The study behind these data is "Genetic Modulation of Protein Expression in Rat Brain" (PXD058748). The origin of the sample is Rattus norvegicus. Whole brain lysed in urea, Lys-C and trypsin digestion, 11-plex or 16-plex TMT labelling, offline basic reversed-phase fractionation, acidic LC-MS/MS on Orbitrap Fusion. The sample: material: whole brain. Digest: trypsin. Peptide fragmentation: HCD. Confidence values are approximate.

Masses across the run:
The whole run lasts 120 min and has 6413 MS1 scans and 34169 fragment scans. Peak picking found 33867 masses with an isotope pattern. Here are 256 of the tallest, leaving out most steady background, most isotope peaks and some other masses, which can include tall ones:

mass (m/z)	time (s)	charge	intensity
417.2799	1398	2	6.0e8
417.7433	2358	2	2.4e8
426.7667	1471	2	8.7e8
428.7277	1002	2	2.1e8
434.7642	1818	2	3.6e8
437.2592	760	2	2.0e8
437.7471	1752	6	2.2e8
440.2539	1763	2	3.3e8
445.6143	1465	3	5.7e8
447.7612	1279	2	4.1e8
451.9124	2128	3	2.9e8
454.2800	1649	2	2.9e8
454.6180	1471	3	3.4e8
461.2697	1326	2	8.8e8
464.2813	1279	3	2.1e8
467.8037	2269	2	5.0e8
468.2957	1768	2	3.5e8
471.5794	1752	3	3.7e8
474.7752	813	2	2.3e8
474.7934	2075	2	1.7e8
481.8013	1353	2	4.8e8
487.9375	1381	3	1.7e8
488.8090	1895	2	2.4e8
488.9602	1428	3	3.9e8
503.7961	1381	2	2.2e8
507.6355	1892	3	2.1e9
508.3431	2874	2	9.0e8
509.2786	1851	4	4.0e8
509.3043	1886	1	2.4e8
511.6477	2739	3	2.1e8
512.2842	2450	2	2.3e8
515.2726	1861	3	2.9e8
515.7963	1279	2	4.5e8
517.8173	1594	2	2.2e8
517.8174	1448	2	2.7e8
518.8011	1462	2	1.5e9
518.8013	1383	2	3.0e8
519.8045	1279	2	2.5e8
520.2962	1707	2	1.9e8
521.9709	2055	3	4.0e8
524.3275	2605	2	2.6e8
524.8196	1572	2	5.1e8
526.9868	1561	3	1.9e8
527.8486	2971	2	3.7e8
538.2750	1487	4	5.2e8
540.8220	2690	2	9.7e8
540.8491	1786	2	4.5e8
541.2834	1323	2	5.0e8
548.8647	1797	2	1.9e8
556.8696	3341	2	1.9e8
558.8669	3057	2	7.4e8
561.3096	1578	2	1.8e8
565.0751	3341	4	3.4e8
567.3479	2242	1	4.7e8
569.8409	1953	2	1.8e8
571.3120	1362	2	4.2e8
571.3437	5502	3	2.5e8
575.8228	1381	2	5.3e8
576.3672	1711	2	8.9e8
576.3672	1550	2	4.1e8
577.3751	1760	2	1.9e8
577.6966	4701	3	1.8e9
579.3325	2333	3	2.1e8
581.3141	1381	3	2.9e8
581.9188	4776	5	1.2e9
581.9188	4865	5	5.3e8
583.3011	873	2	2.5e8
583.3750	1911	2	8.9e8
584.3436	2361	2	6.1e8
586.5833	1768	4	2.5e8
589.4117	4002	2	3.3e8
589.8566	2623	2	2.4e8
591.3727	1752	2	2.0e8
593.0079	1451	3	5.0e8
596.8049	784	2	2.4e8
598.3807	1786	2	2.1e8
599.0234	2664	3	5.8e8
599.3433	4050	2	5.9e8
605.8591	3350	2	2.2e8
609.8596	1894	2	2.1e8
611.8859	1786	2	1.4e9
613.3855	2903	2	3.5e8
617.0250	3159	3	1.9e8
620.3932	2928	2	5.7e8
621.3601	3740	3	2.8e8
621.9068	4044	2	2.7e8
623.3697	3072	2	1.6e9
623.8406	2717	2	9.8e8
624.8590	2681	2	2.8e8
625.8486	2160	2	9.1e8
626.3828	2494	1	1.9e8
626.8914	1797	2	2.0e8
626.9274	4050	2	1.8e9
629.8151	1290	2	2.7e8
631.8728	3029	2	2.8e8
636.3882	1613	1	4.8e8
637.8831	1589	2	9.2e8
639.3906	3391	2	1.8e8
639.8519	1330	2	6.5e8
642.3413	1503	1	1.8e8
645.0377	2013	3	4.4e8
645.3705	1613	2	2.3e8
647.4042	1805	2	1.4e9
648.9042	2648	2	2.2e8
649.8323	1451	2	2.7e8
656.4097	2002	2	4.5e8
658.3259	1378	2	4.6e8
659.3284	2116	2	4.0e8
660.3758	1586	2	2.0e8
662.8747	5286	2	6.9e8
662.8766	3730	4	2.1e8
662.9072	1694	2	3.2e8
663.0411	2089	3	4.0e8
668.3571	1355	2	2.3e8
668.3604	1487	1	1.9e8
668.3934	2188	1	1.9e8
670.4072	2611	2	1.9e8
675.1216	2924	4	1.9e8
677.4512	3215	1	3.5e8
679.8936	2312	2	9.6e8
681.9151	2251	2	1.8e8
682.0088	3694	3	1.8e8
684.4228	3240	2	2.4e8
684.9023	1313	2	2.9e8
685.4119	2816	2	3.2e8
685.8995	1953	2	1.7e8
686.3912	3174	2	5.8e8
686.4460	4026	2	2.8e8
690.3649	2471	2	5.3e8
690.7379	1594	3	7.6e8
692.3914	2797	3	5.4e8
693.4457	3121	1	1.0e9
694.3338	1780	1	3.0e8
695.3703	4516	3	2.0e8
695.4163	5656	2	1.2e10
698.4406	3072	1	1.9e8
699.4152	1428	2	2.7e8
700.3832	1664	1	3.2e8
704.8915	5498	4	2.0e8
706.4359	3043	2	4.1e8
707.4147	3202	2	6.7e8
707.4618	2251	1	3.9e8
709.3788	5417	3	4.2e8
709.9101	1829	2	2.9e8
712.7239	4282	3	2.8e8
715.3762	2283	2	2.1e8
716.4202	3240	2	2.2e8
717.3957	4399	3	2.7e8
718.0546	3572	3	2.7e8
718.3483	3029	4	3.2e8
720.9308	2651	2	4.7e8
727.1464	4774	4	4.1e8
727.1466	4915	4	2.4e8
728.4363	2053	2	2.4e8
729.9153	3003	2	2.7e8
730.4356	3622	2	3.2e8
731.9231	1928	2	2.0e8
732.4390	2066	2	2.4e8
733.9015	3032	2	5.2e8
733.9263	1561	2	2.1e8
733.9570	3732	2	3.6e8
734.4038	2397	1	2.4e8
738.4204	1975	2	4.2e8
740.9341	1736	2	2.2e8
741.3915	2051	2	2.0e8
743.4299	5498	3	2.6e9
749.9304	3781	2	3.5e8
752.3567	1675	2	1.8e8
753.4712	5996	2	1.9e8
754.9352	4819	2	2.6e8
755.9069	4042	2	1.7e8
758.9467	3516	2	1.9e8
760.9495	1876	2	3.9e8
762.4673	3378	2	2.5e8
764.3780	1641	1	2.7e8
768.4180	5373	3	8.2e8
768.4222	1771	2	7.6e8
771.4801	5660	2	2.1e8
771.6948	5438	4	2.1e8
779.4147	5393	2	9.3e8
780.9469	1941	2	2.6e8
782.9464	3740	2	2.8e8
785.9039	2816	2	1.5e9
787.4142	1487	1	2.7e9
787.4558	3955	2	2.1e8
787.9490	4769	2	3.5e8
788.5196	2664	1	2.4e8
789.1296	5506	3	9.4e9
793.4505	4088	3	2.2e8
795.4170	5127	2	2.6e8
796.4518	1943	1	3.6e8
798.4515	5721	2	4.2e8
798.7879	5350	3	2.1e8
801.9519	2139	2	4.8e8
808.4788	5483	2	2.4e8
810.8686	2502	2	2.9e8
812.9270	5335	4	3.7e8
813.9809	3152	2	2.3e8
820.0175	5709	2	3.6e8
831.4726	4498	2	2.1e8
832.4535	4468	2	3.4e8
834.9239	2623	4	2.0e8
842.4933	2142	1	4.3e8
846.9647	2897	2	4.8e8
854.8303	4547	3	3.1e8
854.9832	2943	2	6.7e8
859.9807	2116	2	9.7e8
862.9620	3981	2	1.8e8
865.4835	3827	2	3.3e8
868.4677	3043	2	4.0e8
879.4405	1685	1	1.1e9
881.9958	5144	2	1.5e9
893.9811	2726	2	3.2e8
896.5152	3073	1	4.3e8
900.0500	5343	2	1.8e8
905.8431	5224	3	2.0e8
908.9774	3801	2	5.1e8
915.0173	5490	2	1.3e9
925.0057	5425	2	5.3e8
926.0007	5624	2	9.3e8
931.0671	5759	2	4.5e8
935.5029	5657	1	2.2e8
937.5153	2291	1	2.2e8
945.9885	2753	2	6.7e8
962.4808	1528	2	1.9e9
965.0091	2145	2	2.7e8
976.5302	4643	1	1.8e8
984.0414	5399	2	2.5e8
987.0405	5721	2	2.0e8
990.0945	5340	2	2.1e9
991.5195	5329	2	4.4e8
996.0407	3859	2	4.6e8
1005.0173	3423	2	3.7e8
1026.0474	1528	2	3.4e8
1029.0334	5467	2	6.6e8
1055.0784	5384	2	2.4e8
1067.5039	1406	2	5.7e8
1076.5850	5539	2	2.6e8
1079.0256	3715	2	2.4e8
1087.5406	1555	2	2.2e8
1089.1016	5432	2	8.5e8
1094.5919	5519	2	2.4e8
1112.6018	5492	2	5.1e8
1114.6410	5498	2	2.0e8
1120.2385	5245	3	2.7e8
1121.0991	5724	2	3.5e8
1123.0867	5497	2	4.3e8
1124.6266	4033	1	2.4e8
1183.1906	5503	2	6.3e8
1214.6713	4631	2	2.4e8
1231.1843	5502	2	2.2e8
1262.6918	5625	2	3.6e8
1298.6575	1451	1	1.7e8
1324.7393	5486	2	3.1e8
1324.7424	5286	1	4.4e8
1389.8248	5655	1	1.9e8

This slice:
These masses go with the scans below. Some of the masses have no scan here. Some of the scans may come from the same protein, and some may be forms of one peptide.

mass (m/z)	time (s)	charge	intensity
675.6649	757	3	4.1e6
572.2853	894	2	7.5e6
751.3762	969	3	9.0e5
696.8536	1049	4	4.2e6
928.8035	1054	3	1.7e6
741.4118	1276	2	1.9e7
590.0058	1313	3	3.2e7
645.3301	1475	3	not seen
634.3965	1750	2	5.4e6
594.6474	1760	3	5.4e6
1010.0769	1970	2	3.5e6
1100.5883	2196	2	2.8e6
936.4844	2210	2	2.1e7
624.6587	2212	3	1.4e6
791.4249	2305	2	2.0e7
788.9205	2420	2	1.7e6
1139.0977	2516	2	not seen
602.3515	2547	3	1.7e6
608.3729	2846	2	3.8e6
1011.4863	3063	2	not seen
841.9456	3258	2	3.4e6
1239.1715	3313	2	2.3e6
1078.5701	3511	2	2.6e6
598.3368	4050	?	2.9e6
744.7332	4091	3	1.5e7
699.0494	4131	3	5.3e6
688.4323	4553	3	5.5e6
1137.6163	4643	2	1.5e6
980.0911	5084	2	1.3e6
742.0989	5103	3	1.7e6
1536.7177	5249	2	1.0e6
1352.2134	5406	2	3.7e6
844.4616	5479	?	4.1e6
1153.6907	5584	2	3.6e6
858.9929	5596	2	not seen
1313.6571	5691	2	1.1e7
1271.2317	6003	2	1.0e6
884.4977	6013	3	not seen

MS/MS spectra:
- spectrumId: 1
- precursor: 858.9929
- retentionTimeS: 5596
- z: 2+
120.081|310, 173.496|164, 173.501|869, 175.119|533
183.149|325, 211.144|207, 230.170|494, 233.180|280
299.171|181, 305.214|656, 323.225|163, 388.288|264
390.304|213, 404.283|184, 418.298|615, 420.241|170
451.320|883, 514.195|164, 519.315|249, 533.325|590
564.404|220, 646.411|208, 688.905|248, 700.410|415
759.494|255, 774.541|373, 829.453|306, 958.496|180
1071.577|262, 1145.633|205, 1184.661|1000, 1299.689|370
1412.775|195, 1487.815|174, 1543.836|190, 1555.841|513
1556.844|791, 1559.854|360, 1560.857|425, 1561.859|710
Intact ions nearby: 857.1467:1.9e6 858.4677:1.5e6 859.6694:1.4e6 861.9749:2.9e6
Likeliest peptide: [TMTpro]-LDLLEEQVAGAVR (0.99)
Source protein: Elastin microfibril interfacer 1 (Emilin1, A0A8I6AGS7)
Peak assignments:
1184.661 → y11+
305.214 → whole tag
418.298 → b1+
533.325 → b2+
175.119 → y1+
700.410 → y7+
1299.689 → y12+
829.453 → y8+
1071.577 → y10+
759.494 → b4+
390.304 → a1+
646.411 → b3+
1145.633 → b7+
299.171 → internal QVA
958.496 → y9+

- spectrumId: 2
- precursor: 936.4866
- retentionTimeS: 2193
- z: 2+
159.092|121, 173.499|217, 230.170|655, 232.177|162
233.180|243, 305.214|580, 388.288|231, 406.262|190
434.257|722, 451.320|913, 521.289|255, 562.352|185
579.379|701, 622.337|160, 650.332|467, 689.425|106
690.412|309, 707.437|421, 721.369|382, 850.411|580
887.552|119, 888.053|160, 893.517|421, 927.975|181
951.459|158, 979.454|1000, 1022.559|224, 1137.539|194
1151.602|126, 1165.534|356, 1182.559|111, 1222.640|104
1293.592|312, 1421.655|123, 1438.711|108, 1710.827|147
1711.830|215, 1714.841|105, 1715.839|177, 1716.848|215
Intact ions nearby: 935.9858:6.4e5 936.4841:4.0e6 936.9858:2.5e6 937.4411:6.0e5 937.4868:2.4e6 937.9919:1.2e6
Likeliest peptide: [TMTpro]-ESEAEEWQQK[TMTpro] (0.99)
Source protein: a variant or close relative of Radixin (Rdx, Q5PQK5)
Peak assignments:
979.454 → b6+
451.320 → y1+
434.257 → b1+
579.379 → y2+
850.411 → b5+
305.214 → whole tag
650.332 → b3+
893.517 → y4+
707.437 → y3+
721.369 → b4+
1165.534 → b7+
1293.592 → b8+
690.412 → y3-NH3+
521.289 → b2+
1022.559 → y5+
1137.539 → a7+
406.262 → a1+
562.352 → y2-NH3+
927.975 → precursor-NH3++
622.337 → a3+
951.459 → a6+
1151.602 → y6+
1421.655 → b9+
159.092 → W immonium
1438.711 → y9+
689.425 → y3-H2O+
1222.640 → y7+

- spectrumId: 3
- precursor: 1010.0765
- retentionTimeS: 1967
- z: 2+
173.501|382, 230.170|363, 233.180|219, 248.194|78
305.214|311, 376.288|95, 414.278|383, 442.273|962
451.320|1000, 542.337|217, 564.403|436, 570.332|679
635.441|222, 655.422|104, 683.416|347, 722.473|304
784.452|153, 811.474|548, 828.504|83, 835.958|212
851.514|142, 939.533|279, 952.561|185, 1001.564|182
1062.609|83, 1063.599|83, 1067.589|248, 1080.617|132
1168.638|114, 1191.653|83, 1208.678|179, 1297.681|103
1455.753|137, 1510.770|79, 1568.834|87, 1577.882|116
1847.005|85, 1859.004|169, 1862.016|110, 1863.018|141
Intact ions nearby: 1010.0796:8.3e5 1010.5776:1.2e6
Likeliest peptide: [TMTpro]-HQLQQQTESALK[TMTpro] (0.99)
Source protein: Early endosome antigen 1 (Eea1, A0A8I6AIN6)
Peak assignments:
451.320 → y1+
442.273 → b1+
570.332 → b2+
811.474 → b4+
564.403 → y2+
414.278 → a1+
683.416 → b3+
305.214 → whole tag
722.473 → y4+
939.533 → b5+
1067.589 → b6+
635.441 → y3+
542.337 → a2+
952.561 → y6+
1001.564 → precursor-NH3++
1208.678 → y8+
851.514 → y5+
1455.753 → b10+
1080.617 → y7+
1577.882 → y11+
1168.638 → b7+
655.422 → a3+
1297.681 → b8+
1568.834 → b11+
1191.653 → y8-NH3+
1062.609 → y7-H2O+
1063.599 → y7-NH3+

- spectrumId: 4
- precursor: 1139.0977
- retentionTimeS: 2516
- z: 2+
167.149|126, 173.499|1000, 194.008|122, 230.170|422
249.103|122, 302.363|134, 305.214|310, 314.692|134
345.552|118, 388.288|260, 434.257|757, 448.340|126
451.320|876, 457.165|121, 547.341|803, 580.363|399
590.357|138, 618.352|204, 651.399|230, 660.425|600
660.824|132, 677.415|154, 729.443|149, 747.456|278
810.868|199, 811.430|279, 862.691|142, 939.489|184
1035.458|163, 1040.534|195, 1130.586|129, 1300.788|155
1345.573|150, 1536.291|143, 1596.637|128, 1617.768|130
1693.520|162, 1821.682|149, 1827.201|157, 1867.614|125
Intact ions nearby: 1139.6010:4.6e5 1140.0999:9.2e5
Likeliest peptide: [TMTpro]-ELLSTSSSQTQC[Carbamidomethyl]AEK[TMTpro] (0.99)
Source protein: WD repeat-containing protein 91 (Wdr91, B2RYI0)
Peak assignments:
451.320 → y1+
547.341 → b2+
434.257 → b1+
660.425 → b3+
580.363 → y2+
305.214 → whole tag
811.430 → y4+
747.456 → b4+
651.399 → y3+
1040.534 → y6+
939.489 → y5+
729.443 → b4-H2O+
1617.768 → y12+
1130.586 → precursor-NH3++

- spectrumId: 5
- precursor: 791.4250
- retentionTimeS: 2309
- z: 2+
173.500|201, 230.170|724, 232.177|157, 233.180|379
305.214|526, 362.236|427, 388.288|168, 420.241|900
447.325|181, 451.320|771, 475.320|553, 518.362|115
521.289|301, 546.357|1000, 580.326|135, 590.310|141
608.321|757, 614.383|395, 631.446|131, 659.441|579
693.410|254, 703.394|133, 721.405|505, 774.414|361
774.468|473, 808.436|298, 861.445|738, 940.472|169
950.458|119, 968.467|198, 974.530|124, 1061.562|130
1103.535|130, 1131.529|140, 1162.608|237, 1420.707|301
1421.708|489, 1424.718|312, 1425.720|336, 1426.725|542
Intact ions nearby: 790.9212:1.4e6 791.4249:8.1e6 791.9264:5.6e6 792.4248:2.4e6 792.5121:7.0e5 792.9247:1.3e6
Likeliest peptide: [TMTpro]-DTSISC[Carbamidomethyl]YK[TMTpro] (0.99)
Source protein: FERM domain containing kindlin 2 (Fermt2, A0A8I6G699)
Peak assignments:
420.241 → b1+
451.320 → y1+
608.321 → b3+
861.445 → y4+
305.214 → whole tag
721.405 → b4+
614.383 → y2+
774.414 → y3+
521.289 → b2+
808.436 → b5+
693.410 → a4+
1162.608 → y7+
968.467 → b6+
940.472 → a6+
590.310 → b3-H2O+
1131.529 → b7+
580.326 → a3+
703.394 → b4-H2O+
1061.562 → y6+
1103.535 → a7+
974.530 → y5+
950.458 → b6-H2O+

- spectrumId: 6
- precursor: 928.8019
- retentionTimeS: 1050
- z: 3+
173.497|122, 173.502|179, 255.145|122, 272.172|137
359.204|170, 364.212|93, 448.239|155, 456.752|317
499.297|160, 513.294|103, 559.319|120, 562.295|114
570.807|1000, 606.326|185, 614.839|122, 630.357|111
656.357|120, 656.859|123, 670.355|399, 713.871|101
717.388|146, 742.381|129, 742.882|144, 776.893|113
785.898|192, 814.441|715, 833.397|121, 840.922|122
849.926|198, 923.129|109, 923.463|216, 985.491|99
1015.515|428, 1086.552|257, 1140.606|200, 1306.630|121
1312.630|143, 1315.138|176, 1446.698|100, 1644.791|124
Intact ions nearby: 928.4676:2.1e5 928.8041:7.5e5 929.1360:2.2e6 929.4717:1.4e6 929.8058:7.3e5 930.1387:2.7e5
Likeliest peptide: [TMTpro]-REHANIDAQSGSQASNPSATVSPR (0.99)
Source protein: NAD-dependent protein deacetylase sirtuin-2 (Sirt2, Q5RJQ4)
Peak assignments:
570.807 → b7++
814.441 → y8+
1015.515 → y10+
670.355 → b9++
456.752 → b5++
1086.552 → y11+
923.463 → precursor-NH3+++ M+1
1140.606 → b7+
849.926 → b13++
785.898 → b12++
606.326 → b8++
359.204 → y3+
448.239 → b5-NH3++
717.388 → y7+
742.882 → b11++ M+1
272.172 → y2+
742.381 → b11++
1644.791 → y17+
255.145 → y2-NH3+
840.922 → b13-H2O++
559.319 → y5+
562.295 → b7-NH3++
776.893 → b12-H2O++
630.357 → y6+
923.129 → precursor-NH3+++
513.294 → b6++
713.871 → b10++
364.212 → b3++

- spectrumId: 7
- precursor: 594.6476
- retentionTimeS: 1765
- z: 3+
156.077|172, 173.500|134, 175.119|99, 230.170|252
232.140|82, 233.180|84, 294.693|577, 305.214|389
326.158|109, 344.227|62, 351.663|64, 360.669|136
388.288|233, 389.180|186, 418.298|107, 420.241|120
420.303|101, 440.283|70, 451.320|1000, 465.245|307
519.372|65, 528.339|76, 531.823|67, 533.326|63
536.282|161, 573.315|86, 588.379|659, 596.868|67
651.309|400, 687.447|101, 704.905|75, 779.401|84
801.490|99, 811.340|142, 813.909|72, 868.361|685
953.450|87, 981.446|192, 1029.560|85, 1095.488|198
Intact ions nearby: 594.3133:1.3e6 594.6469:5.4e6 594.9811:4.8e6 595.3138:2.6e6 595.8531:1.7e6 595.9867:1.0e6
Likeliest peptide: [TMTpro]-C[Carbamidomethyl]ADC[Carbamidomethyl]GLNVHK[TMTpro] (0.99)
Source protein: N-chimaerin (Chn1, P30337)
Peak assignments:
451.320 → y1+
868.361 → b5+
588.379 → y2+
294.693 → y2++
651.309 → b3+
305.214 → whole tag
465.245 → b1+
1095.488 → b7+
981.446 → b6+
536.282 → b2+
811.340 → b4+
687.447 → y3+
801.490 → y4+
953.450 → a6+
344.227 → y3++

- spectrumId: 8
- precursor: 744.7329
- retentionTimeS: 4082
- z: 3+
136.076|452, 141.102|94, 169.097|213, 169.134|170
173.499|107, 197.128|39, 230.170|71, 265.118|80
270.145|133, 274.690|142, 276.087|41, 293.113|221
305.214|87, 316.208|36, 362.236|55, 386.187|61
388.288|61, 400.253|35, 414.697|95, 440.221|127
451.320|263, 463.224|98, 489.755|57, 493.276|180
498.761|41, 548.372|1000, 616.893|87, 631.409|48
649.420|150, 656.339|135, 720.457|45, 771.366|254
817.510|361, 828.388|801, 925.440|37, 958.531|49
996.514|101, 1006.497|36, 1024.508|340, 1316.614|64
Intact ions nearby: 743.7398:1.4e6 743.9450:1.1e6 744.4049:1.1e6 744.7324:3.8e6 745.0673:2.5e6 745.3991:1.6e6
Likeliest peptide: [TMTpro]-GMYDGPVYEVPATPK[TMTpro] (0.99)
Source protein: Dihydropyrimidinase-related protein 1 (Crmp1, Q62950)
Peak assignments:
548.372 → y2+
828.388 → b5+
136.076 → Y immonium
817.510 → y5+
1024.508 → b7+
451.320 → y1+
771.366 → b4+
293.113 → internal YE
169.097 → internal PA
493.276 → b2+
169.134 → internal PV-CO
649.420 → y3+
274.690 → y2++
656.339 → b3+
270.145 → internal PAT
996.514 → a7+
141.102 → internal PA-CO
305.214 → whole tag
265.118 → internal YE-CO
1316.614 → b9+
362.236 → b1+
631.409 → y3-H2O+
720.457 → y4+
197.128 → internal PV
925.440 → b6+
316.208 → y3-H2O++
1006.497 → b7-H2O+
400.253 → y5-H2O++

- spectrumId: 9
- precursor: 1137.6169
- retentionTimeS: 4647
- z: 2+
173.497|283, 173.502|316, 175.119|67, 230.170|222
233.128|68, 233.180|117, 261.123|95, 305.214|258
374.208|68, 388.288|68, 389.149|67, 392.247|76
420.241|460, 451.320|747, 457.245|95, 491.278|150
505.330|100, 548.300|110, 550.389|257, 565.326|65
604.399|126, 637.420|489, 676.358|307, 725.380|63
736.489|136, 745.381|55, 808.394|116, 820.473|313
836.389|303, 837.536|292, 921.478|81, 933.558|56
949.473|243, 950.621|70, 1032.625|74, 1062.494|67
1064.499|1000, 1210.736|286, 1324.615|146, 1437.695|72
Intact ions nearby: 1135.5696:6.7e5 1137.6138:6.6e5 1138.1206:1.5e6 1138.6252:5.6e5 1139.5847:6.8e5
Likeliest peptide: [TMTpro]-DAGQC[Carbamidomethyl]IDPYITVSVK[TMTpro] (0.99)
Source protein: Axin interactor, dorsalization-associated protein (Aida, B1WBV1)
Peak assignments:
1064.499 → b7+
451.320 → y1+
637.420 → y3+
420.241 → b1+
676.358 → b4+
836.389 → b5+
837.536 → y5+
1210.736 → y8+
305.214 → whole tag
550.389 → y2+
949.473 → b6+
491.278 → b2+
1324.615 → b9+
736.489 → y4+
808.394 → a5+
548.300 → b3+
261.123 → internal PY
921.478 → a6+
392.247 → a1+
1437.695 → b10+
950.621 → y6+
233.128 → internal PY-CO
374.208 → internal PYI
389.149 → internal C[Carbamidomethyl]ID

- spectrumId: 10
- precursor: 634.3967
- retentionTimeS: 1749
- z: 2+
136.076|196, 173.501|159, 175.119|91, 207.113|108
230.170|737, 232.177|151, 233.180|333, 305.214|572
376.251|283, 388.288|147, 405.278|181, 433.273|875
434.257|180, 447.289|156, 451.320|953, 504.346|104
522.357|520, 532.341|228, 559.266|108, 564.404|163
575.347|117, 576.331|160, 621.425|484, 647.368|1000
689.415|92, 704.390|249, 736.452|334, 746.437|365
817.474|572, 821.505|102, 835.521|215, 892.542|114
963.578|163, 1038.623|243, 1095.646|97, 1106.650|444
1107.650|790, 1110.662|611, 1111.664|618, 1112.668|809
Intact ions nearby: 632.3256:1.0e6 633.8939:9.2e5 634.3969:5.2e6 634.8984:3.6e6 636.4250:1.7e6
Likeliest peptide: [TMTpro]-AAGAELK[TMTpro] (0.99)
Source protein: Tankyrase 1 binding protein 1 (Tnks1bp1, D3ZF26)
Peak assignments:
451.320 → y1+
305.214 → whole tag
817.474 → b6+
376.251 → b1+
704.390 → b5+
564.404 → y2+
447.289 → b2+
575.347 → b4+
892.542 → y6+
821.505 → y5+

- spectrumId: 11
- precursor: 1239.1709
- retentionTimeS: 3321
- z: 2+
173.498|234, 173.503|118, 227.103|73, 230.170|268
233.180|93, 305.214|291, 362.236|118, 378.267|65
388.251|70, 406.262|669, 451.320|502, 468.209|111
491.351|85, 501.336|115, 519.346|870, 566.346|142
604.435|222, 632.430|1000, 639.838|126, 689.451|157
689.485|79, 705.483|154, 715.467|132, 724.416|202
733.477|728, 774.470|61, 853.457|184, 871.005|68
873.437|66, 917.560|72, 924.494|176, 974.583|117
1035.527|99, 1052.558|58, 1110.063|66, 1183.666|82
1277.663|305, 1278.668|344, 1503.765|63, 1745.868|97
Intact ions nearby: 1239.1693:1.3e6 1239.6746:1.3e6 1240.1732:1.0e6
Likeliest peptide: [TMTpro]-TLLTPSGPEPGAQAEGTDK[TMTpro] (0.99)
Source protein: Adenylate cyclase type 8 (Adcy8, P40146)
Peak assignments:
632.430 → b3+
519.346 → b2+
733.477 → b4+
406.262 → b1+
451.320 → y1+
1278.668 → y10+ M+1
1277.663 → y10+
305.214 → whole tag
604.435 → a3+
724.416 → y4+
853.457 → y5+
924.494 → y6+
705.483 → a4+
566.346 → y2+
715.467 → b4-H2O+
974.583 → b7+
501.336 → b2-H2O+
468.209 → internal PSGPE
1035.527 → y7-NH3+
491.351 → a2+
227.103 → internal PE
917.560 → b6+
378.267 → a1+
1503.765 → y12+
1052.558 → y7+

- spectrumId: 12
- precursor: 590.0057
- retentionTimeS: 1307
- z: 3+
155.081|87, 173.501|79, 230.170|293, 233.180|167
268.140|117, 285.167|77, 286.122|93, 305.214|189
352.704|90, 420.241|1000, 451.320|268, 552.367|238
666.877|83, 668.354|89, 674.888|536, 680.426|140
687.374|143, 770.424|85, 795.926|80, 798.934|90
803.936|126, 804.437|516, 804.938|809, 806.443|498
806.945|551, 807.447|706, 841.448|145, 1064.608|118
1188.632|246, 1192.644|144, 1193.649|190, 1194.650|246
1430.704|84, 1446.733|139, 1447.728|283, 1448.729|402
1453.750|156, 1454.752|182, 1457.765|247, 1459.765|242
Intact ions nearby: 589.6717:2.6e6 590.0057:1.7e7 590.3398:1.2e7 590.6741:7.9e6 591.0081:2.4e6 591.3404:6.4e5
Likeliest peptide: [TMTpro]-DQRPGMVQTK[TMTpro] (0.99)
Source protein: Receptor-type tyrosine-protein phosphatase N2 (Ptprn2, Q63475)
Peak assignments:
420.241 → b1+
674.888 → y9++
451.320 → y1+
552.367 → y2+
305.214 → whole tag
841.448 → b5-NH3+
687.374 → b3-NH3+
680.426 → y3+
1064.608 → y7+
286.122 → internal PGM
352.704 → b3++

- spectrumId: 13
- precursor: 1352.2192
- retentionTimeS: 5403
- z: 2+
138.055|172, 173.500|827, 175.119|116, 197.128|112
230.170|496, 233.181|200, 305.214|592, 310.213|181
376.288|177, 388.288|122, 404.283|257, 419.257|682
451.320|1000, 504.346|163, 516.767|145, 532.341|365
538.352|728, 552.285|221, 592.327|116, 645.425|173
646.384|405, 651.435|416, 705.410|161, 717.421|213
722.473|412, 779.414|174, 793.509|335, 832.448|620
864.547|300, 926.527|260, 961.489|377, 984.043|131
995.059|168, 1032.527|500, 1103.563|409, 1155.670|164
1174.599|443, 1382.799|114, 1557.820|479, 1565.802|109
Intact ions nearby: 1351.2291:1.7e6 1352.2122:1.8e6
Likeliest peptide: [TMTpro]-NINADEAAAM[Oxidation]GAVYQAAALSK[TMTpro] (0.99)
Source protein: Hypoxia up-regulated protein 1 (Hyou1, Q63617)
Peak assignments:
451.320 → y1+
538.352 → y2+
419.257 → b1+
832.448 → b5+
305.214 → whole tag
1032.527 → b7+
1174.599 → b9+
651.435 → y3+
722.473 → y4+
1103.563 → b8+
646.384 → b3+
961.489 → b6+
532.341 → b2+
793.509 → y5+
864.547 → y6+
717.421 → b4+
1155.670 → y8+
504.346 → a2+
1382.799 → y11+

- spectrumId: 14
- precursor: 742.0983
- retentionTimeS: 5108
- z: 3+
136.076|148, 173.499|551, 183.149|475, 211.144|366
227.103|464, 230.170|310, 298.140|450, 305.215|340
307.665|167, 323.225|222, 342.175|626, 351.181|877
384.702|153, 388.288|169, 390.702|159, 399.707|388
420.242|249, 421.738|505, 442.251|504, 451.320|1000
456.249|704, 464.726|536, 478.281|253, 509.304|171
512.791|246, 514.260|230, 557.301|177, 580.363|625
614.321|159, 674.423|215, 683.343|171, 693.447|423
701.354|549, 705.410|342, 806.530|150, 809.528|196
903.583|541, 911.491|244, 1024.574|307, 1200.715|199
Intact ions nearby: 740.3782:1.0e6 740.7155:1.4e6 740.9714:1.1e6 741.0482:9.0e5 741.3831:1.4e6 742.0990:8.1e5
Likeliest peptide: [TMTpro]-DHGSPLLPEAPLLEK[TMTpro] (0.99)
Source protein: Receptor-type tyrosine-protein phosphatase N2 (Ptprn2, Q63475)
Peak assignments:
451.320 → y1+
351.181 → b4++
456.249 → b6++
342.175 → b4-H2O++
580.363 → y2+
701.354 → b4+
903.583 → y5+
183.149 → internal PL-CO
227.103 → internal PE
298.140 → internal PEA
693.447 → y3+
399.707 → b5++
211.144 → internal PL
305.215 → whole tag
1024.574 → b7+
420.242 → b1+
512.791 → b7++
911.491 → b6+
1200.715 → y8+
557.301 → b2+
683.343 → b4-H2O+
307.665 → b3++
390.702 → b5-H2O++
614.321 → b3+
806.530 → y4+

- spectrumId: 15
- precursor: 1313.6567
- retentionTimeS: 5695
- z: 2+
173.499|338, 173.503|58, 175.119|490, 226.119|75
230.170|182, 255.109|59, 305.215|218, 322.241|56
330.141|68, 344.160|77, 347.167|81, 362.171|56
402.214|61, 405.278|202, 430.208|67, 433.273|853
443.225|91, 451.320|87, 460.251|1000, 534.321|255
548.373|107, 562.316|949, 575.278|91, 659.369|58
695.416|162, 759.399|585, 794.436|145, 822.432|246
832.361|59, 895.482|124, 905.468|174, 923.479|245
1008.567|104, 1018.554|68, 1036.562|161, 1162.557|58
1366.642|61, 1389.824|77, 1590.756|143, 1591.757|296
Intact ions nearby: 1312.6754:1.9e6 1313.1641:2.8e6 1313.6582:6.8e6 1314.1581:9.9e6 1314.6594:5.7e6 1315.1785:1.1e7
Likeliest peptide: [TMTpro]-QEPYTLPQGFTWDALDLGDR (0.99)
Source protein: Glycylpeptide N-tetradecanoyltransferase 1 (Nmt1, Q8K1Q0)
Peak assignments:
460.251 → y4+
562.316 → b2+
433.273 → b1+
759.399 → y7+
175.119 → y1+
534.321 → a2+
822.432 → b4+
923.479 → b5+
305.215 → whole tag
405.278 → a1+
905.468 → b5-H2O+
1036.562 → b6+
794.436 → a4+
1590.756 → y14+
895.482 → a5+
1008.567 → a6+
443.225 → y4-NH3+
575.278 → y5+
347.167 → y3+
344.160 → internal PYT-H2O
226.119 → internal PQ
330.141 → y3-NH3+
1018.554 → b6-H2O+
430.208 → internal PQGF
659.369 → b3+
362.171 → internal PYT

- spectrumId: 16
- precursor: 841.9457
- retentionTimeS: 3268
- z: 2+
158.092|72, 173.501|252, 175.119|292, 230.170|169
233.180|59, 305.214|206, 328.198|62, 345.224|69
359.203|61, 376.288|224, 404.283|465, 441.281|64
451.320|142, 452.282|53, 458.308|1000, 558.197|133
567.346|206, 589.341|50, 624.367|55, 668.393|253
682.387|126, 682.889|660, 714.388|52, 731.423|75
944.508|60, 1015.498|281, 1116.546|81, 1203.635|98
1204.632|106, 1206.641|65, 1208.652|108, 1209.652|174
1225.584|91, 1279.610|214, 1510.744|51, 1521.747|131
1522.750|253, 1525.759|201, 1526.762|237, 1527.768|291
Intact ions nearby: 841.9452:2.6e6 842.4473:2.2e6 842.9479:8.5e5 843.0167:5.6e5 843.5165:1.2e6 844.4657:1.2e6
Likeliest peptide: [TMTpro]-VYTPC[Carbamidomethyl]NADIGLR (0.99)
Source protein: 2',5'-phosphodiesterase 12 (Pde12, Q6AXQ5)
Peak assignments:
458.308 → y4+
404.283 → b1+
175.119 → y1+
1015.498 → y9+
668.393 → b3+
376.288 → a1+
1279.610 → y11+
567.346 → b2+
305.214 → whole tag
558.197 → internal PC[Carbamidomethyl]NAD
1225.584 → b8+
1116.546 → y10+
158.092 → y1-NH3+
345.224 → y3+
441.281 → y4-NH3+
328.198 → y3-NH3+

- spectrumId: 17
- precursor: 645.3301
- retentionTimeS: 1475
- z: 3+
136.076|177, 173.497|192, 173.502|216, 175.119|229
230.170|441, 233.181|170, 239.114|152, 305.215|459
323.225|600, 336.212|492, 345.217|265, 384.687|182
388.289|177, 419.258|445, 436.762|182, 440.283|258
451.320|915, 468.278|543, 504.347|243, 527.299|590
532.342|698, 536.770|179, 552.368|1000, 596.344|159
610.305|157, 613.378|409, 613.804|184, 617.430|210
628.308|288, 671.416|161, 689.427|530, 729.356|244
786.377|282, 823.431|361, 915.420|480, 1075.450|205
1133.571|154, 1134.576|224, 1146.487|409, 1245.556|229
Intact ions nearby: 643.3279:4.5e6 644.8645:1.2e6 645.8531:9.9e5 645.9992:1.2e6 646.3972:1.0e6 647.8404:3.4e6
Likeliest peptide: [TMTpro]-YC[Carbamidomethyl]TGEC[Carbamidomethyl]AVHTK[TMTpro] (0.99)
Source protein: Leishmanolysin-like peptidase (Lmln, A0ABK0L177)
Peak assignments:
552.368 → y2+
451.320 → y1+
468.278 → b1+
689.427 → y3+
336.212 → y3-H2O++
915.420 → b5+
305.215 → whole tag
1146.487 → b7+
628.308 → b2+
786.377 → b4+
345.217 → y3++
440.283 → a1+
729.356 → b3+
1245.556 → b8+
1075.450 → b6+
136.076 → Y immonium
671.416 → y3-H2O+
239.114 → internal HT

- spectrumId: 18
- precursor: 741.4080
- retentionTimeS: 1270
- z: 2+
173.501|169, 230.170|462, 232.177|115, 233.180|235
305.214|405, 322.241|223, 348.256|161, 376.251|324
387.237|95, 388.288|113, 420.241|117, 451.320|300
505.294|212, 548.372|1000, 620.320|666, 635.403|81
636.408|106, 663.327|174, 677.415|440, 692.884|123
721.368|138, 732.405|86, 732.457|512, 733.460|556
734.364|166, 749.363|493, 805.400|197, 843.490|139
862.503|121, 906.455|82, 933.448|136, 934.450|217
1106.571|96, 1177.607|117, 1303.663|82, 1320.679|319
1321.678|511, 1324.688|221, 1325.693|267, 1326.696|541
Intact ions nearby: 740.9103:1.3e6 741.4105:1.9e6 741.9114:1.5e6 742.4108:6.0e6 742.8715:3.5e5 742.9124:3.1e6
Likeliest peptide: [TMTpro]-AEDEPSPK[TMTpro] with an M+1 precursor (0.90)
Source protein: cAMP and cAMP-inhibited cGMP 3',5'-cyclic phosphodiesterase 10A (Pde10a, Q9QYJ6)
Peak assignments:
548.372 → y2+
620.320 → b3+
733.460 → y4+ M+1
732.457 → y4+
749.363 → b4+
305.214 → whole tag
376.251 → b1+
451.320 → y1+
934.450 → b6+ M+1
505.294 → b2+
348.256 → a1+
843.490 → y5-H2O+
721.368 → a4+
933.448 → b6+
636.408 → y3+ M+1
635.403 → y3+

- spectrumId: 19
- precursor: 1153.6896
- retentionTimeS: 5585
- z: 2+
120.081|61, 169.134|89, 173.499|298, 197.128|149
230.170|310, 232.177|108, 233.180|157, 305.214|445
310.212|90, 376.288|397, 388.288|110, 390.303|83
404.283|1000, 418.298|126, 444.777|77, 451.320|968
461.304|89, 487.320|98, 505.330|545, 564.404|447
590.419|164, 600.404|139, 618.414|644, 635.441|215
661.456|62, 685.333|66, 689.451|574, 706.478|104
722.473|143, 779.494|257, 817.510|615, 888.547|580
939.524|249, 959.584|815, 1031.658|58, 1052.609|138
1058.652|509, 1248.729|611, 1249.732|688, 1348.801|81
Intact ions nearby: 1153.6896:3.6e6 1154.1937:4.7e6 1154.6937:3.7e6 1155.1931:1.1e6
Likeliest peptide: [TMTpro]-VTLAQAAVPVLC[Carbamidomethyl]GSALK[TMTpro] (0.99)
Source protein: Ribosome-releasing factor 2, mitochondrial (Gfm2, Q5BJP6)
Peak assignments:
404.283 → b1+
451.320 → y1+
959.584 → b7+
1249.732 → y9+ M+1
618.414 → b3+
817.510 → b5+
1248.729 → y9+
888.547 → b6+
689.451 → b4+
505.330 → b2+
1058.652 → b8+
564.404 → y2+
305.214 → whole tag
376.288 → a1+
779.494 → y5+
939.524 → y6+
635.441 → y3+
590.419 → a3+
197.128 → internal VP
722.473 → y4+
600.404 → b3-H2O+
1052.609 → y7+
487.320 → b2-H2O+
310.212 → internal PVL
169.134 → internal VP-CO
661.456 → a4+

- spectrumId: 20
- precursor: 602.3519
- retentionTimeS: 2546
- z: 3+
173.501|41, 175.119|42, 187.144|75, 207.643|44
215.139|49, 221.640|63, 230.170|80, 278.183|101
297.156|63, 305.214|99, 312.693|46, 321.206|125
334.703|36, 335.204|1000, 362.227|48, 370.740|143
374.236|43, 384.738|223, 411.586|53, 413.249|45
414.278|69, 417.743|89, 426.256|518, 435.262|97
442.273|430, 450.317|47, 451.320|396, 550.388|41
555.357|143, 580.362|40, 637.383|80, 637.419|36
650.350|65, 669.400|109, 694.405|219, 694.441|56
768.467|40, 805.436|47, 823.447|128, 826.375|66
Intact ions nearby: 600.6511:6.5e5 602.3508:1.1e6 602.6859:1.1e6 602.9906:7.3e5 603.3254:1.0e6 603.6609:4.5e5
Likeliest peptide: [TMTpro]-HINVTIEGGEK[TMTpro] (0.99)
Source protein: Multidrug resistance-associated protein 1 (Abcc1, Q8CG09)
Peak assignments:
335.204 → b3++
426.256 → b5-H2O++
442.273 → b1+
451.320 → y1+
384.738 → b4++
694.405 → y4+
555.357 → b2+
823.447 → y5+
669.400 → b3+
278.183 → b2++
305.214 → whole tag
435.262 → b5++
637.383 → y3+
187.144 → internal TI-CO
414.278 → a1+
221.640 → b1++
215.139 → internal TI
805.436 → y5-H2O+
580.362 → y2+
768.467 → b4+

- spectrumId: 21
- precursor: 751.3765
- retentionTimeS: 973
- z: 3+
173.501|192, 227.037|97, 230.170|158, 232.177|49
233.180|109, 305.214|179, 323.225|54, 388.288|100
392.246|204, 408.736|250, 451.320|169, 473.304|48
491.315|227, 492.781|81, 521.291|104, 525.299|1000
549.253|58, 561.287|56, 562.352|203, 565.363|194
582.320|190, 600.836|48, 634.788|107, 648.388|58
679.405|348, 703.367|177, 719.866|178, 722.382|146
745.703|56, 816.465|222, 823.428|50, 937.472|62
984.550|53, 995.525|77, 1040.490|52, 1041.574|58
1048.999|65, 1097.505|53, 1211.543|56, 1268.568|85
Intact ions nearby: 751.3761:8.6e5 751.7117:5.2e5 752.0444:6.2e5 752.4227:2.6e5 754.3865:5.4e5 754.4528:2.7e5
Likeliest peptide: [TMTpro]-SVAC[Carbamidomethyl]TNC[Carbamidomethyl]NGPAHNNK[TMTpro] (0.99)
Source protein: Teneurin transmembrane protein 1 (Tenm1, A0ABK0LR19)
Peak assignments:
679.405 → y3+
408.736 → y4++
491.315 → b2+
816.465 → y4+
392.246 → b1+
562.352 → b3+
565.363 → y2+
305.214 → whole tag
451.320 → y1+
722.382 → b4+
521.291 → y7++
1268.568 → b9+
492.781 → y6++
937.472 → b6+
1041.574 → y7+
745.703 → precursor-NH3+++
1211.543 → b8+
984.550 → y6+
1097.505 → b7+
823.428 → b5+
473.304 → b2-H2O+

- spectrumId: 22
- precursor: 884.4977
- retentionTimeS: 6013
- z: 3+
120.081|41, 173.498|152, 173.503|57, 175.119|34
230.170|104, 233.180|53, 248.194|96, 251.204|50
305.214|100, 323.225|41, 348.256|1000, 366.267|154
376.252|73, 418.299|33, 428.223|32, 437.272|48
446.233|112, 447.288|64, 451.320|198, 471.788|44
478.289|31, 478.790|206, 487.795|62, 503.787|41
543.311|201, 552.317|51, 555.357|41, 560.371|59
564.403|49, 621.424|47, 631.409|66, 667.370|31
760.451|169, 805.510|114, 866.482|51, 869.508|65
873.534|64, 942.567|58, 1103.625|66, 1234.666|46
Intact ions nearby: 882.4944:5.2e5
Likeliest peptide: [TMTpro]-AALAEITEMVAQLHGTM[Oxidation]IK[TMTpro] (0.99)
Source protein: FERM, ARHGEF and pleckstrin domain-containing protein 1 (Farp1, F1LYQ8)
Peak assignments:
348.256 → a1+
451.320 → y1+
760.451 → b5+
805.510 → y5-CH4SO+
305.214 → whole tag
376.252 → b1+
1103.625 → b8+
631.409 → b4+
869.508 → y5+
873.534 → b6+
447.288 → b2+
560.371 → b3+
942.567 → y6-CH4SO+
564.403 → y2+
1234.666 → b9+
471.788 → y6-CH4SO++
503.787 → y6++

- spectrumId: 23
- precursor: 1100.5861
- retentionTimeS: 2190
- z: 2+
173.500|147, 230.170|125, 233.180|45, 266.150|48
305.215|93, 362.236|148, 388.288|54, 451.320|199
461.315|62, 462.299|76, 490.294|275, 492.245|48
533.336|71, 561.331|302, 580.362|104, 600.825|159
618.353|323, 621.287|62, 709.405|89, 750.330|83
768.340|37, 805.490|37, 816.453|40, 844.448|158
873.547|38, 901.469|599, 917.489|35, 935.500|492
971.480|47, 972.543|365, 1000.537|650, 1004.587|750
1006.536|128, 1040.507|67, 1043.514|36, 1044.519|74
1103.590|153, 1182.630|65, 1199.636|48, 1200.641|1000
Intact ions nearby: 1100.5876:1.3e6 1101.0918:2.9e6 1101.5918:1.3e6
Likeliest peptide: [TMTpro]-GQAGPEGVPPAPEEEK[TMTpro] (0.99)
Source protein: Hypoxia up-regulated protein 1 (Hyou1, Q63617)
Peak assignments:
1200.641 → y8+
1000.537 → b8+
901.469 → b7+
935.500 → y5+
972.543 → a8+
618.353 → b4+
561.331 → b3+
490.294 → b2+
451.320 → y1+
600.825 → y8++
844.448 → b6+
1103.590 → y7+
362.236 → b1+
1006.536 → y6+
580.362 → y2+
305.215 → whole tag
709.405 → y3+
462.299 → a2+
533.336 → a3+
1182.630 → y8-H2O+
621.287 → internal PPAPEE
492.245 → internal PPAPE
266.150 → internal PPA
816.453 → a6+
917.489 → y5-H2O+

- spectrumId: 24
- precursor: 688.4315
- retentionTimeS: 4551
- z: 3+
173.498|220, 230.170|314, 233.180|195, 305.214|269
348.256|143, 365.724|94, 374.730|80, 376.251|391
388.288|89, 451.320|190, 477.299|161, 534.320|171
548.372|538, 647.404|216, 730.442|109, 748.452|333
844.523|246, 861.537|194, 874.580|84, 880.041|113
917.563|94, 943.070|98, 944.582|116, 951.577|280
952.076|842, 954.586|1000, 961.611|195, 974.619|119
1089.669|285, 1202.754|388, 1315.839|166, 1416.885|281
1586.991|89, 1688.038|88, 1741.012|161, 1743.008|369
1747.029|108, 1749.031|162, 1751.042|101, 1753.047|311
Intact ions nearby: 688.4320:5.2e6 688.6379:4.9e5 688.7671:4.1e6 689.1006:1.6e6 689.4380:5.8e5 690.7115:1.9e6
Likeliest peptide: [TMTpro]-ATGLTILQSGIRPK[TMTpro] (0.99)
Source protein: Receptor-type tyrosine-protein phosphatase N2 (Ptprn2, Q63475)
Peak assignments:
548.372 → y2+
376.251 → b1+
1202.754 → y8+
748.452 → b5+
1089.669 → y7+
1416.885 → y10+
305.214 → whole tag
844.523 → y13++
647.404 → b4+
961.611 → y6+
861.537 → b6+
451.320 → y1+
534.320 → b3+
1315.839 → y9+
477.299 → b2+
348.256 → a1+
974.619 → b7+
944.582 → y6-NH3+
730.442 → b5-H2O+
1586.991 → y12+
1688.038 → y13+
874.580 → y5+

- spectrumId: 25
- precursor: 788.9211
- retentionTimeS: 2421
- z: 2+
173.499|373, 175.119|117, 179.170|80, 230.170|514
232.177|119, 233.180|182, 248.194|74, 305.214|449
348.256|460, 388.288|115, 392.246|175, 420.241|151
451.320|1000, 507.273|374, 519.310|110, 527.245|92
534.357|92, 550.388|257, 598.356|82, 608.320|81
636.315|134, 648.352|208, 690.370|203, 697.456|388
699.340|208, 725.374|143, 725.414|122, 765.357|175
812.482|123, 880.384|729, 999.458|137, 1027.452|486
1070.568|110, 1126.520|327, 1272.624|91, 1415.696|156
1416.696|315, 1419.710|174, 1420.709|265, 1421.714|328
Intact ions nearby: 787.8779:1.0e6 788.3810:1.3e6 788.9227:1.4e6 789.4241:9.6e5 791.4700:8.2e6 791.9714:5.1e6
Likeliest peptide: [TMTpro]-SDEEDFVK[TMTpro] (0.99)
Source protein: Pericentriolar material 1 (Pcm1, A0A8I5ZUW5)
Peak assignments:
451.320 → y1+
880.384 → b5+
1027.452 → b6+
305.214 → whole tag
697.456 → y3+
507.273 → b2+
1126.520 → b7+
550.388 → y2+
765.357 → b4+
392.246 → b1+
999.458 → a6+
636.315 → b3+
812.482 → y4+
1070.568 → y6+
608.320 → a3+

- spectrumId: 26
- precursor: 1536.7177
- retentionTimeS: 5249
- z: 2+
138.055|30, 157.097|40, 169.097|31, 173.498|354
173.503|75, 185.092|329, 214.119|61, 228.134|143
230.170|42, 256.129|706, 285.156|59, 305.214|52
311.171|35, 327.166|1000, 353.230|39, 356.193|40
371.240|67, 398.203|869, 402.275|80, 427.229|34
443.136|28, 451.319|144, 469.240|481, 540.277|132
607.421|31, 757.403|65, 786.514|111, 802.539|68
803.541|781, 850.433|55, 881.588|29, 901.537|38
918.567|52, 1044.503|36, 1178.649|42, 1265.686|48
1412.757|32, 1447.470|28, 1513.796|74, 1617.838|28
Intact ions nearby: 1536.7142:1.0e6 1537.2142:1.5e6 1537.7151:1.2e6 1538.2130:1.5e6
Likeliest peptide: [Acetyl]-AAAAAAAAGDSDSWDADTFSMEDPVRK[TMTpro] (0.99)
Source protein: Eukaryotic translation initiation factor 3 subunit J (Eif3j, A0JPM9)
Peak assignments:
327.166 → b4+
398.203 → b5+
803.541 → y4+
256.129 → b3+
469.240 → b6+
185.092 → b2+
451.319 → y1+
228.134 → a3+
540.277 → b7+
786.514 → y4-NH3+
1513.796 → y10+
214.119 → internal AAA
285.156 → internal AAAA
305.214 → whole tag
918.567 → y5+
1265.686 → y8+
1178.649 → y7+
157.097 → a2+
353.230 → internal PVR
901.537 → y5-NH3+
1044.503 → y15++
1412.757 → y9+
607.421 → y2+

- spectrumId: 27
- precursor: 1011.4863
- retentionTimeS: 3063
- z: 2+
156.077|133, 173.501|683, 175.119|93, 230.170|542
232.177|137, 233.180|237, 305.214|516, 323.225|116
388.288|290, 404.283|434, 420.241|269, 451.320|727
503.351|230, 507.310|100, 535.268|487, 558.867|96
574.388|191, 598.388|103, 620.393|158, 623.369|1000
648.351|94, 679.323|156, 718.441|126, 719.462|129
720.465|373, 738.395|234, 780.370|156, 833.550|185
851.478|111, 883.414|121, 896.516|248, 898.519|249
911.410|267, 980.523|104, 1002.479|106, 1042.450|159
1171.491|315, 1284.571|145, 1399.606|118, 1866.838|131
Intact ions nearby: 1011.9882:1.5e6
Likeliest peptide: [TMTpro]-DDGSTMMEIDGDK[TMTpro] (0.99)
Source protein: Actin-like protein 6A (Actl6a, Q4KM87)
Peak assignments:
623.369 → y3+
451.320 → y1+
305.214 → whole tag
535.268 → b2+
1171.491 → b8+
420.241 → b1+
911.410 → b6+
738.395 → y4+
1042.450 → b7+
780.370 → b5+
679.323 → b4+
1284.571 → b9+
883.414 → a6+
1399.606 → b10+
851.478 → y5+
1002.479 → precursor-H2O++
980.523 → y6+

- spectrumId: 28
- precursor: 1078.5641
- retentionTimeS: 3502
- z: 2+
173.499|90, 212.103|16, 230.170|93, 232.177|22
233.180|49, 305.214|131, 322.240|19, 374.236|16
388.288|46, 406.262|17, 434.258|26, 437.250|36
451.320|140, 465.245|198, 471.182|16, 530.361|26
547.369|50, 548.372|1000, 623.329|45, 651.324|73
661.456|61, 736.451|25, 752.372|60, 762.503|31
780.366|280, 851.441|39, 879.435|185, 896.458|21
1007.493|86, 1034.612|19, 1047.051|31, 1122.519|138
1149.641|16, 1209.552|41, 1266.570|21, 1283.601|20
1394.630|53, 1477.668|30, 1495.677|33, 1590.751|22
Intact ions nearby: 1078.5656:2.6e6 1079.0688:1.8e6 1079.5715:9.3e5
Likeliest peptide: [TMTpro]-C[Carbamidomethyl]WEVQDSGQTIPK[TMTpro] (0.99)
Source protein: mRNA export factor (Rae1, Q3SWS8)
Peak assignments:
548.372 → y2+
780.366 → b3+
465.245 → b1+
879.435 → b4+
451.320 → y1+
1122.519 → b6+
305.214 → whole tag
1007.493 → b5+
651.324 → b2+
661.456 → y3+
752.372 → a3+
1394.630 → b9+
623.329 → a2+
1209.552 → b7+
851.441 → a4+
437.250 → a1+
1495.677 → b10+
762.503 → y4+
1477.668 → b10-H2O+
530.361 → y2-H2O+
1590.751 → b11-H2O+
1266.570 → b8+
1034.612 → y7+
1149.641 → y8+

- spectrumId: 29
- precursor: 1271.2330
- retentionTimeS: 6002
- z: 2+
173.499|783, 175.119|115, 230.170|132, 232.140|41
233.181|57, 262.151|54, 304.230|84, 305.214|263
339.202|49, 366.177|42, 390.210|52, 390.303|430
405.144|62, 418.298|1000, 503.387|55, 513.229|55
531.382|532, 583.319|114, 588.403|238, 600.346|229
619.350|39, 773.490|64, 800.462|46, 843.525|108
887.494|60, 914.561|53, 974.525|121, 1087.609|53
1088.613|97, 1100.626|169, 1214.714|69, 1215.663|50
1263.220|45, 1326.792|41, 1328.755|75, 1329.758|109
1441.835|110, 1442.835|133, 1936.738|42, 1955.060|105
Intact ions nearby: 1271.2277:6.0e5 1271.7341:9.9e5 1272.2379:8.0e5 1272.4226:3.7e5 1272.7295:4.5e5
Likeliest peptide: [TMTpro]-LLGPSAAADILQLSSSLPLQSR (0.99)
Source protein: E3 ubiquitin-protein ligase HUWE1 (Huwe1, P51593)
Peak assignments:
418.298 → b1+
531.382 → b2+
390.303 → a1+
305.214 → whole tag
588.403 → b3+
600.346 → y5+
1100.626 → b9+
1442.835 → y13+ M+1
974.525 → y9+
175.119 → y1+
583.319 → y5-NH3+
1441.835 → y13+
1329.758 → y12+ M+1
843.525 → b6+
1328.755 → y12+
887.494 → y8+
513.229 → internal PSAAAD
503.387 → a2+
262.151 → y2+
1087.609 → y10+
914.561 → b7+
390.210 → y3+
1215.663 → y11+
339.202 → internal PLQ
800.462 → y7+
1326.792 → b11+

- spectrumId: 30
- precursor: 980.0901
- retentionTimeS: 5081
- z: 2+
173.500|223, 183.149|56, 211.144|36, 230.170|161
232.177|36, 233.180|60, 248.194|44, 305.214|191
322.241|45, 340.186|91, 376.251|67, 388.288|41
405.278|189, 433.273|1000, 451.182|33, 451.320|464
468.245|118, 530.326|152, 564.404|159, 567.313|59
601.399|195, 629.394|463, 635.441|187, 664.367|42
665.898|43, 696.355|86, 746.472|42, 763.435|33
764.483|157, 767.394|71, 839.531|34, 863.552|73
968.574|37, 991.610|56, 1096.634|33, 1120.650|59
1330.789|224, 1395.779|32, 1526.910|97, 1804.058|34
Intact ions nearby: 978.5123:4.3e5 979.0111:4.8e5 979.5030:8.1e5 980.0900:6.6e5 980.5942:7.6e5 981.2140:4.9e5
Likeliest peptide: [TMTpro]-QPVPLEQVEALK[TMTpro] (0.99)
Source protein: Uveal autoantigen with coiled-coil domains and ankyrin repeats (Uaca, A6J551)
Peak assignments:
433.273 → b1+
451.320 → y1+
629.394 → b3+
1330.789 → y9+
601.399 → a3+
305.214 → whole tag
405.278 → a1+
635.441 → y3+
564.404 → y2+
764.483 → y4+
530.326 → b2+
468.245 → internal PLEQ
1526.910 → y11+
340.186 → internal PLE
696.355 → internal PLEQVE
863.552 → y5+
1120.650 → y7+
567.313 → internal PLEQV
991.610 → y6+
183.149 → internal PL-CO
665.898 → y9++
664.367 → internal PVPLEQ
746.472 → y4-H2O+
968.574 → b6+
211.144 → internal PL
839.531 → b5+
1096.634 → b7+
1395.779 → b10+

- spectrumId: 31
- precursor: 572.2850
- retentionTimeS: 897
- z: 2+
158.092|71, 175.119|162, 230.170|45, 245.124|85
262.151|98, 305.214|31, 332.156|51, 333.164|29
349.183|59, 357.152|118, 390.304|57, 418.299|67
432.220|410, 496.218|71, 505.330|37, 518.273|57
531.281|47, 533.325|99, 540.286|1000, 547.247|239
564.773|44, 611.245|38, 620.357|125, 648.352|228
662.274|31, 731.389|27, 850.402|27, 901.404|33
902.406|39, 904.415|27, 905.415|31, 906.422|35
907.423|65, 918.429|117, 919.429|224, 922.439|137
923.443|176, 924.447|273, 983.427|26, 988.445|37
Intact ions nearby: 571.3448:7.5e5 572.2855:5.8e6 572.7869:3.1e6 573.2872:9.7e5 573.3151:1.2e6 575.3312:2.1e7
Likeliest peptide: [TMTpro]-IDDM[Oxidation]SSR (0.99)
Source protein: Heat shock factor-binding protein 1 (Hsbp1, Q8K3X8)
Peak assignments:
540.286 → precursor-CH4SO++
432.220 → y4-CH4SO+
547.247 → y5-CH4SO+
648.352 → b3+
175.119 → y1+
620.357 → a3+
533.325 → b2+
262.151 → y2+
245.124 → y2-NH3+
496.218 → y4+
158.092 → y1-NH3+
418.299 → b1+
349.183 → y3+
390.304 → a1+
332.156 → y3-NH3+
611.245 → y5+
505.330 → a2+
305.214 → whole tag
662.274 → y6-CH4SO+
731.389 → b4-CH4SO+

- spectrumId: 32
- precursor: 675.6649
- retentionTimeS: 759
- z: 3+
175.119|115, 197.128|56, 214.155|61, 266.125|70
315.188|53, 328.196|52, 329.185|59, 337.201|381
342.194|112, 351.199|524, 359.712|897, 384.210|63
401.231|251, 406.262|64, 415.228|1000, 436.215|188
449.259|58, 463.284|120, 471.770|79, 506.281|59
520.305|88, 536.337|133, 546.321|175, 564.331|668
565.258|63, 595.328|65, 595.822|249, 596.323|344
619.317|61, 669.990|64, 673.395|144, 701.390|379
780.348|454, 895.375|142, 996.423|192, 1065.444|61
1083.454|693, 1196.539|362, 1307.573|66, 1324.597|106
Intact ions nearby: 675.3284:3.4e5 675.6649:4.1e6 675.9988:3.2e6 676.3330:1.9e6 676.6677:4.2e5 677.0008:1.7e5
Likeliest peptide: [TMTpro]-TGTHQISTDSQESSSR (0.99)
Source protein: A-kinase anchor protein 10, mitochondrial (Akap10, A0A8I6ABZ8)
Peak assignments:
415.228 → b5++
1083.454 → y10+
564.331 → b3+
351.199 → b4++
780.348 → y7+
701.390 → b4+
1196.539 → y11+
996.423 → y9+
436.215 → y4+
546.321 → b3-H2O+
673.395 → a4+
895.375 → y8+
536.337 → a3+
463.284 → b2+
175.119 → y1+
342.194 → b4-H2O++
1324.597 → y12+
471.770 → b6++
266.125 → internal HQ
1307.573 → y12-NH3+
406.262 → b1+
669.990 → precursor-NH3+++
565.258 → y5+
1065.444 → y10-H2O+
506.281 → b7-H2O++

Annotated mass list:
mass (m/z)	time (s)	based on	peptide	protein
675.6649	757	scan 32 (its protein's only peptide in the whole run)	[TMTpro]-TGTHQISTDSQESSSR	Akap10 (rests on one peptide)
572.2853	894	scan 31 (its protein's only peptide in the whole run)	[TMTpro]-IDDM[Oxidation]SSR	Hsbp1 (rests on one peptide)
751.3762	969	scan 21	[TMTpro]-SVAC[Carbamidomethyl]TNC[Carbamidomethyl]NGPAHNNK[TMTpro]	Tenm1
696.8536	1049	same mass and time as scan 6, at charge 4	[TMTpro]-REHANIDAQSGSQASNPSATVSPR	Sirt2
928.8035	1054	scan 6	[TMTpro]-REHANIDAQSGSQASNPSATVSPR	Sirt2
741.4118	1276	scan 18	[TMTpro]-AEDEPSPK[TMTpro] with an M+1 precursor	Pde10a
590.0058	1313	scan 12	[TMTpro]-DQRPGMVQTK[TMTpro]	Ptprn2
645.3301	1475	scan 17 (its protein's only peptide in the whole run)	[TMTpro]-YC[Carbamidomethyl]TGEC[Carbamidomethyl]AVHTK[TMTpro]	Lmln (rests on one peptide)
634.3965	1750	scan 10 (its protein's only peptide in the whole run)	[TMTpro]-AAGAELK[TMTpro]	Tnks1bp1 (rests on one peptide)
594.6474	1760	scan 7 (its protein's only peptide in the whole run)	[TMTpro]-C[Carbamidomethyl]ADC[Carbamidomethyl]GLNVHK[TMTpro]	Chn1 (rests on one peptide)
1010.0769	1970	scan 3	[TMTpro]-HQLQQQTESALK[TMTpro]	Eea1
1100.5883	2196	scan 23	[TMTpro]-GQAGPEGVPPAPEEEK[TMTpro]	Hyou1
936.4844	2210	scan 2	[TMTpro]-ESEAEEWQQK[TMTpro]	a variant or close relative of Rdx
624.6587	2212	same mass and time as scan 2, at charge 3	[TMTpro]-ESEAEEWQQK[TMTpro]	a variant or close relative of Rdx
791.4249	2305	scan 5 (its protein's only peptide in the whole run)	[TMTpro]-DTSISC[Carbamidomethyl]YK[TMTpro]	Fermt2 (rests on one peptide)
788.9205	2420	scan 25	[TMTpro]-SDEEDFVK[TMTpro]	Pcm1
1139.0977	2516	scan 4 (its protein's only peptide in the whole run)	[TMTpro]-ELLSTSSSQTQC[Carbamidomethyl]AEK[TMTpro]	Wdr91 (rests on one peptide)
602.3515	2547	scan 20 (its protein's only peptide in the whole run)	[TMTpro]-HINVTIEGGEK[TMTpro]	Abcc1 (rests on one peptide)
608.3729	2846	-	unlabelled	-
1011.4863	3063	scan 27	[TMTpro]-DDGSTMMEIDGDK[TMTpro]	Actl6a
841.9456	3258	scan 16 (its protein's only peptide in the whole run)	[TMTpro]-VYTPC[Carbamidomethyl]NADIGLR	Pde12 (rests on one peptide)
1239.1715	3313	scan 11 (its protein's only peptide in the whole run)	[TMTpro]-TLLTPSGPEPGAQAEGTDK[TMTpro]	Adcy8 (rests on one peptide)
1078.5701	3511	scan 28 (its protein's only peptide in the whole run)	[TMTpro]-C[Carbamidomethyl]WEVQDSGQTIPK[TMTpro]	Rae1 (rests on one peptide)
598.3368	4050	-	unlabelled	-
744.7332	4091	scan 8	[TMTpro]-GMYDGPVYEVPATPK[TMTpro]	Crmp1
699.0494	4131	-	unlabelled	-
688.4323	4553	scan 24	[TMTpro]-ATGLTILQSGIRPK[TMTpro]	Ptprn2
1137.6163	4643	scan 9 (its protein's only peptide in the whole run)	[TMTpro]-DAGQC[Carbamidomethyl]IDPYITVSVK[TMTpro]	Aida (rests on one peptide)
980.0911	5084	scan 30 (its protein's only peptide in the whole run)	[TMTpro]-QPVPLEQVEALK[TMTpro]	Uaca (rests on one peptide)
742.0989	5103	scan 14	[TMTpro]-DHGSPLLPEAPLLEK[TMTpro]	Ptprn2
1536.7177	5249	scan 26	[Acetyl]-AAAAAAAAGDSDSWDADTFSMEDPVRK[TMTpro]	Eif3j
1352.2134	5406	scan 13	[TMTpro]-NINADEAAAM[Oxidation]GAVYQAAALSK[TMTpro]	Hyou1
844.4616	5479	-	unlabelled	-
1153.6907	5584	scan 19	[TMTpro]-VTLAQAAVPVLC[Carbamidomethyl]GSALK[TMTpro]	Gfm2
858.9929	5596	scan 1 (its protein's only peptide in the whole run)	[TMTpro]-LDLLEEQVAGAVR	Emilin1 (rests on one peptide)
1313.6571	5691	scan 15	[TMTpro]-QEPYTLPQGFTWDALDLGDR	Nmt1
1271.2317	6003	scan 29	[TMTpro]-LLGPSAAADILQLSSSLPLQSR	Huwe1
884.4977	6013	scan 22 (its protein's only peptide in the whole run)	[TMTpro]-AALAEITEMVAQLHGTM[Oxidation]IK[TMTpro]	Farp1 (rests on one peptide)

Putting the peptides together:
- Scans 12, 14 and 24: 3 peptides of Receptor-type tyrosine-protein phosphatase N2 (Ptprn2, Q63475). These scans cover residues 393-407, 573-586 and 972-981 of its 1004 residues.
- Scans 13 and 23: 2 peptides of Hypoxia up-regulated protein 1 (Hyou1, Q63617). These scans cover residues 408-428 and 670-685 of its 999 residues.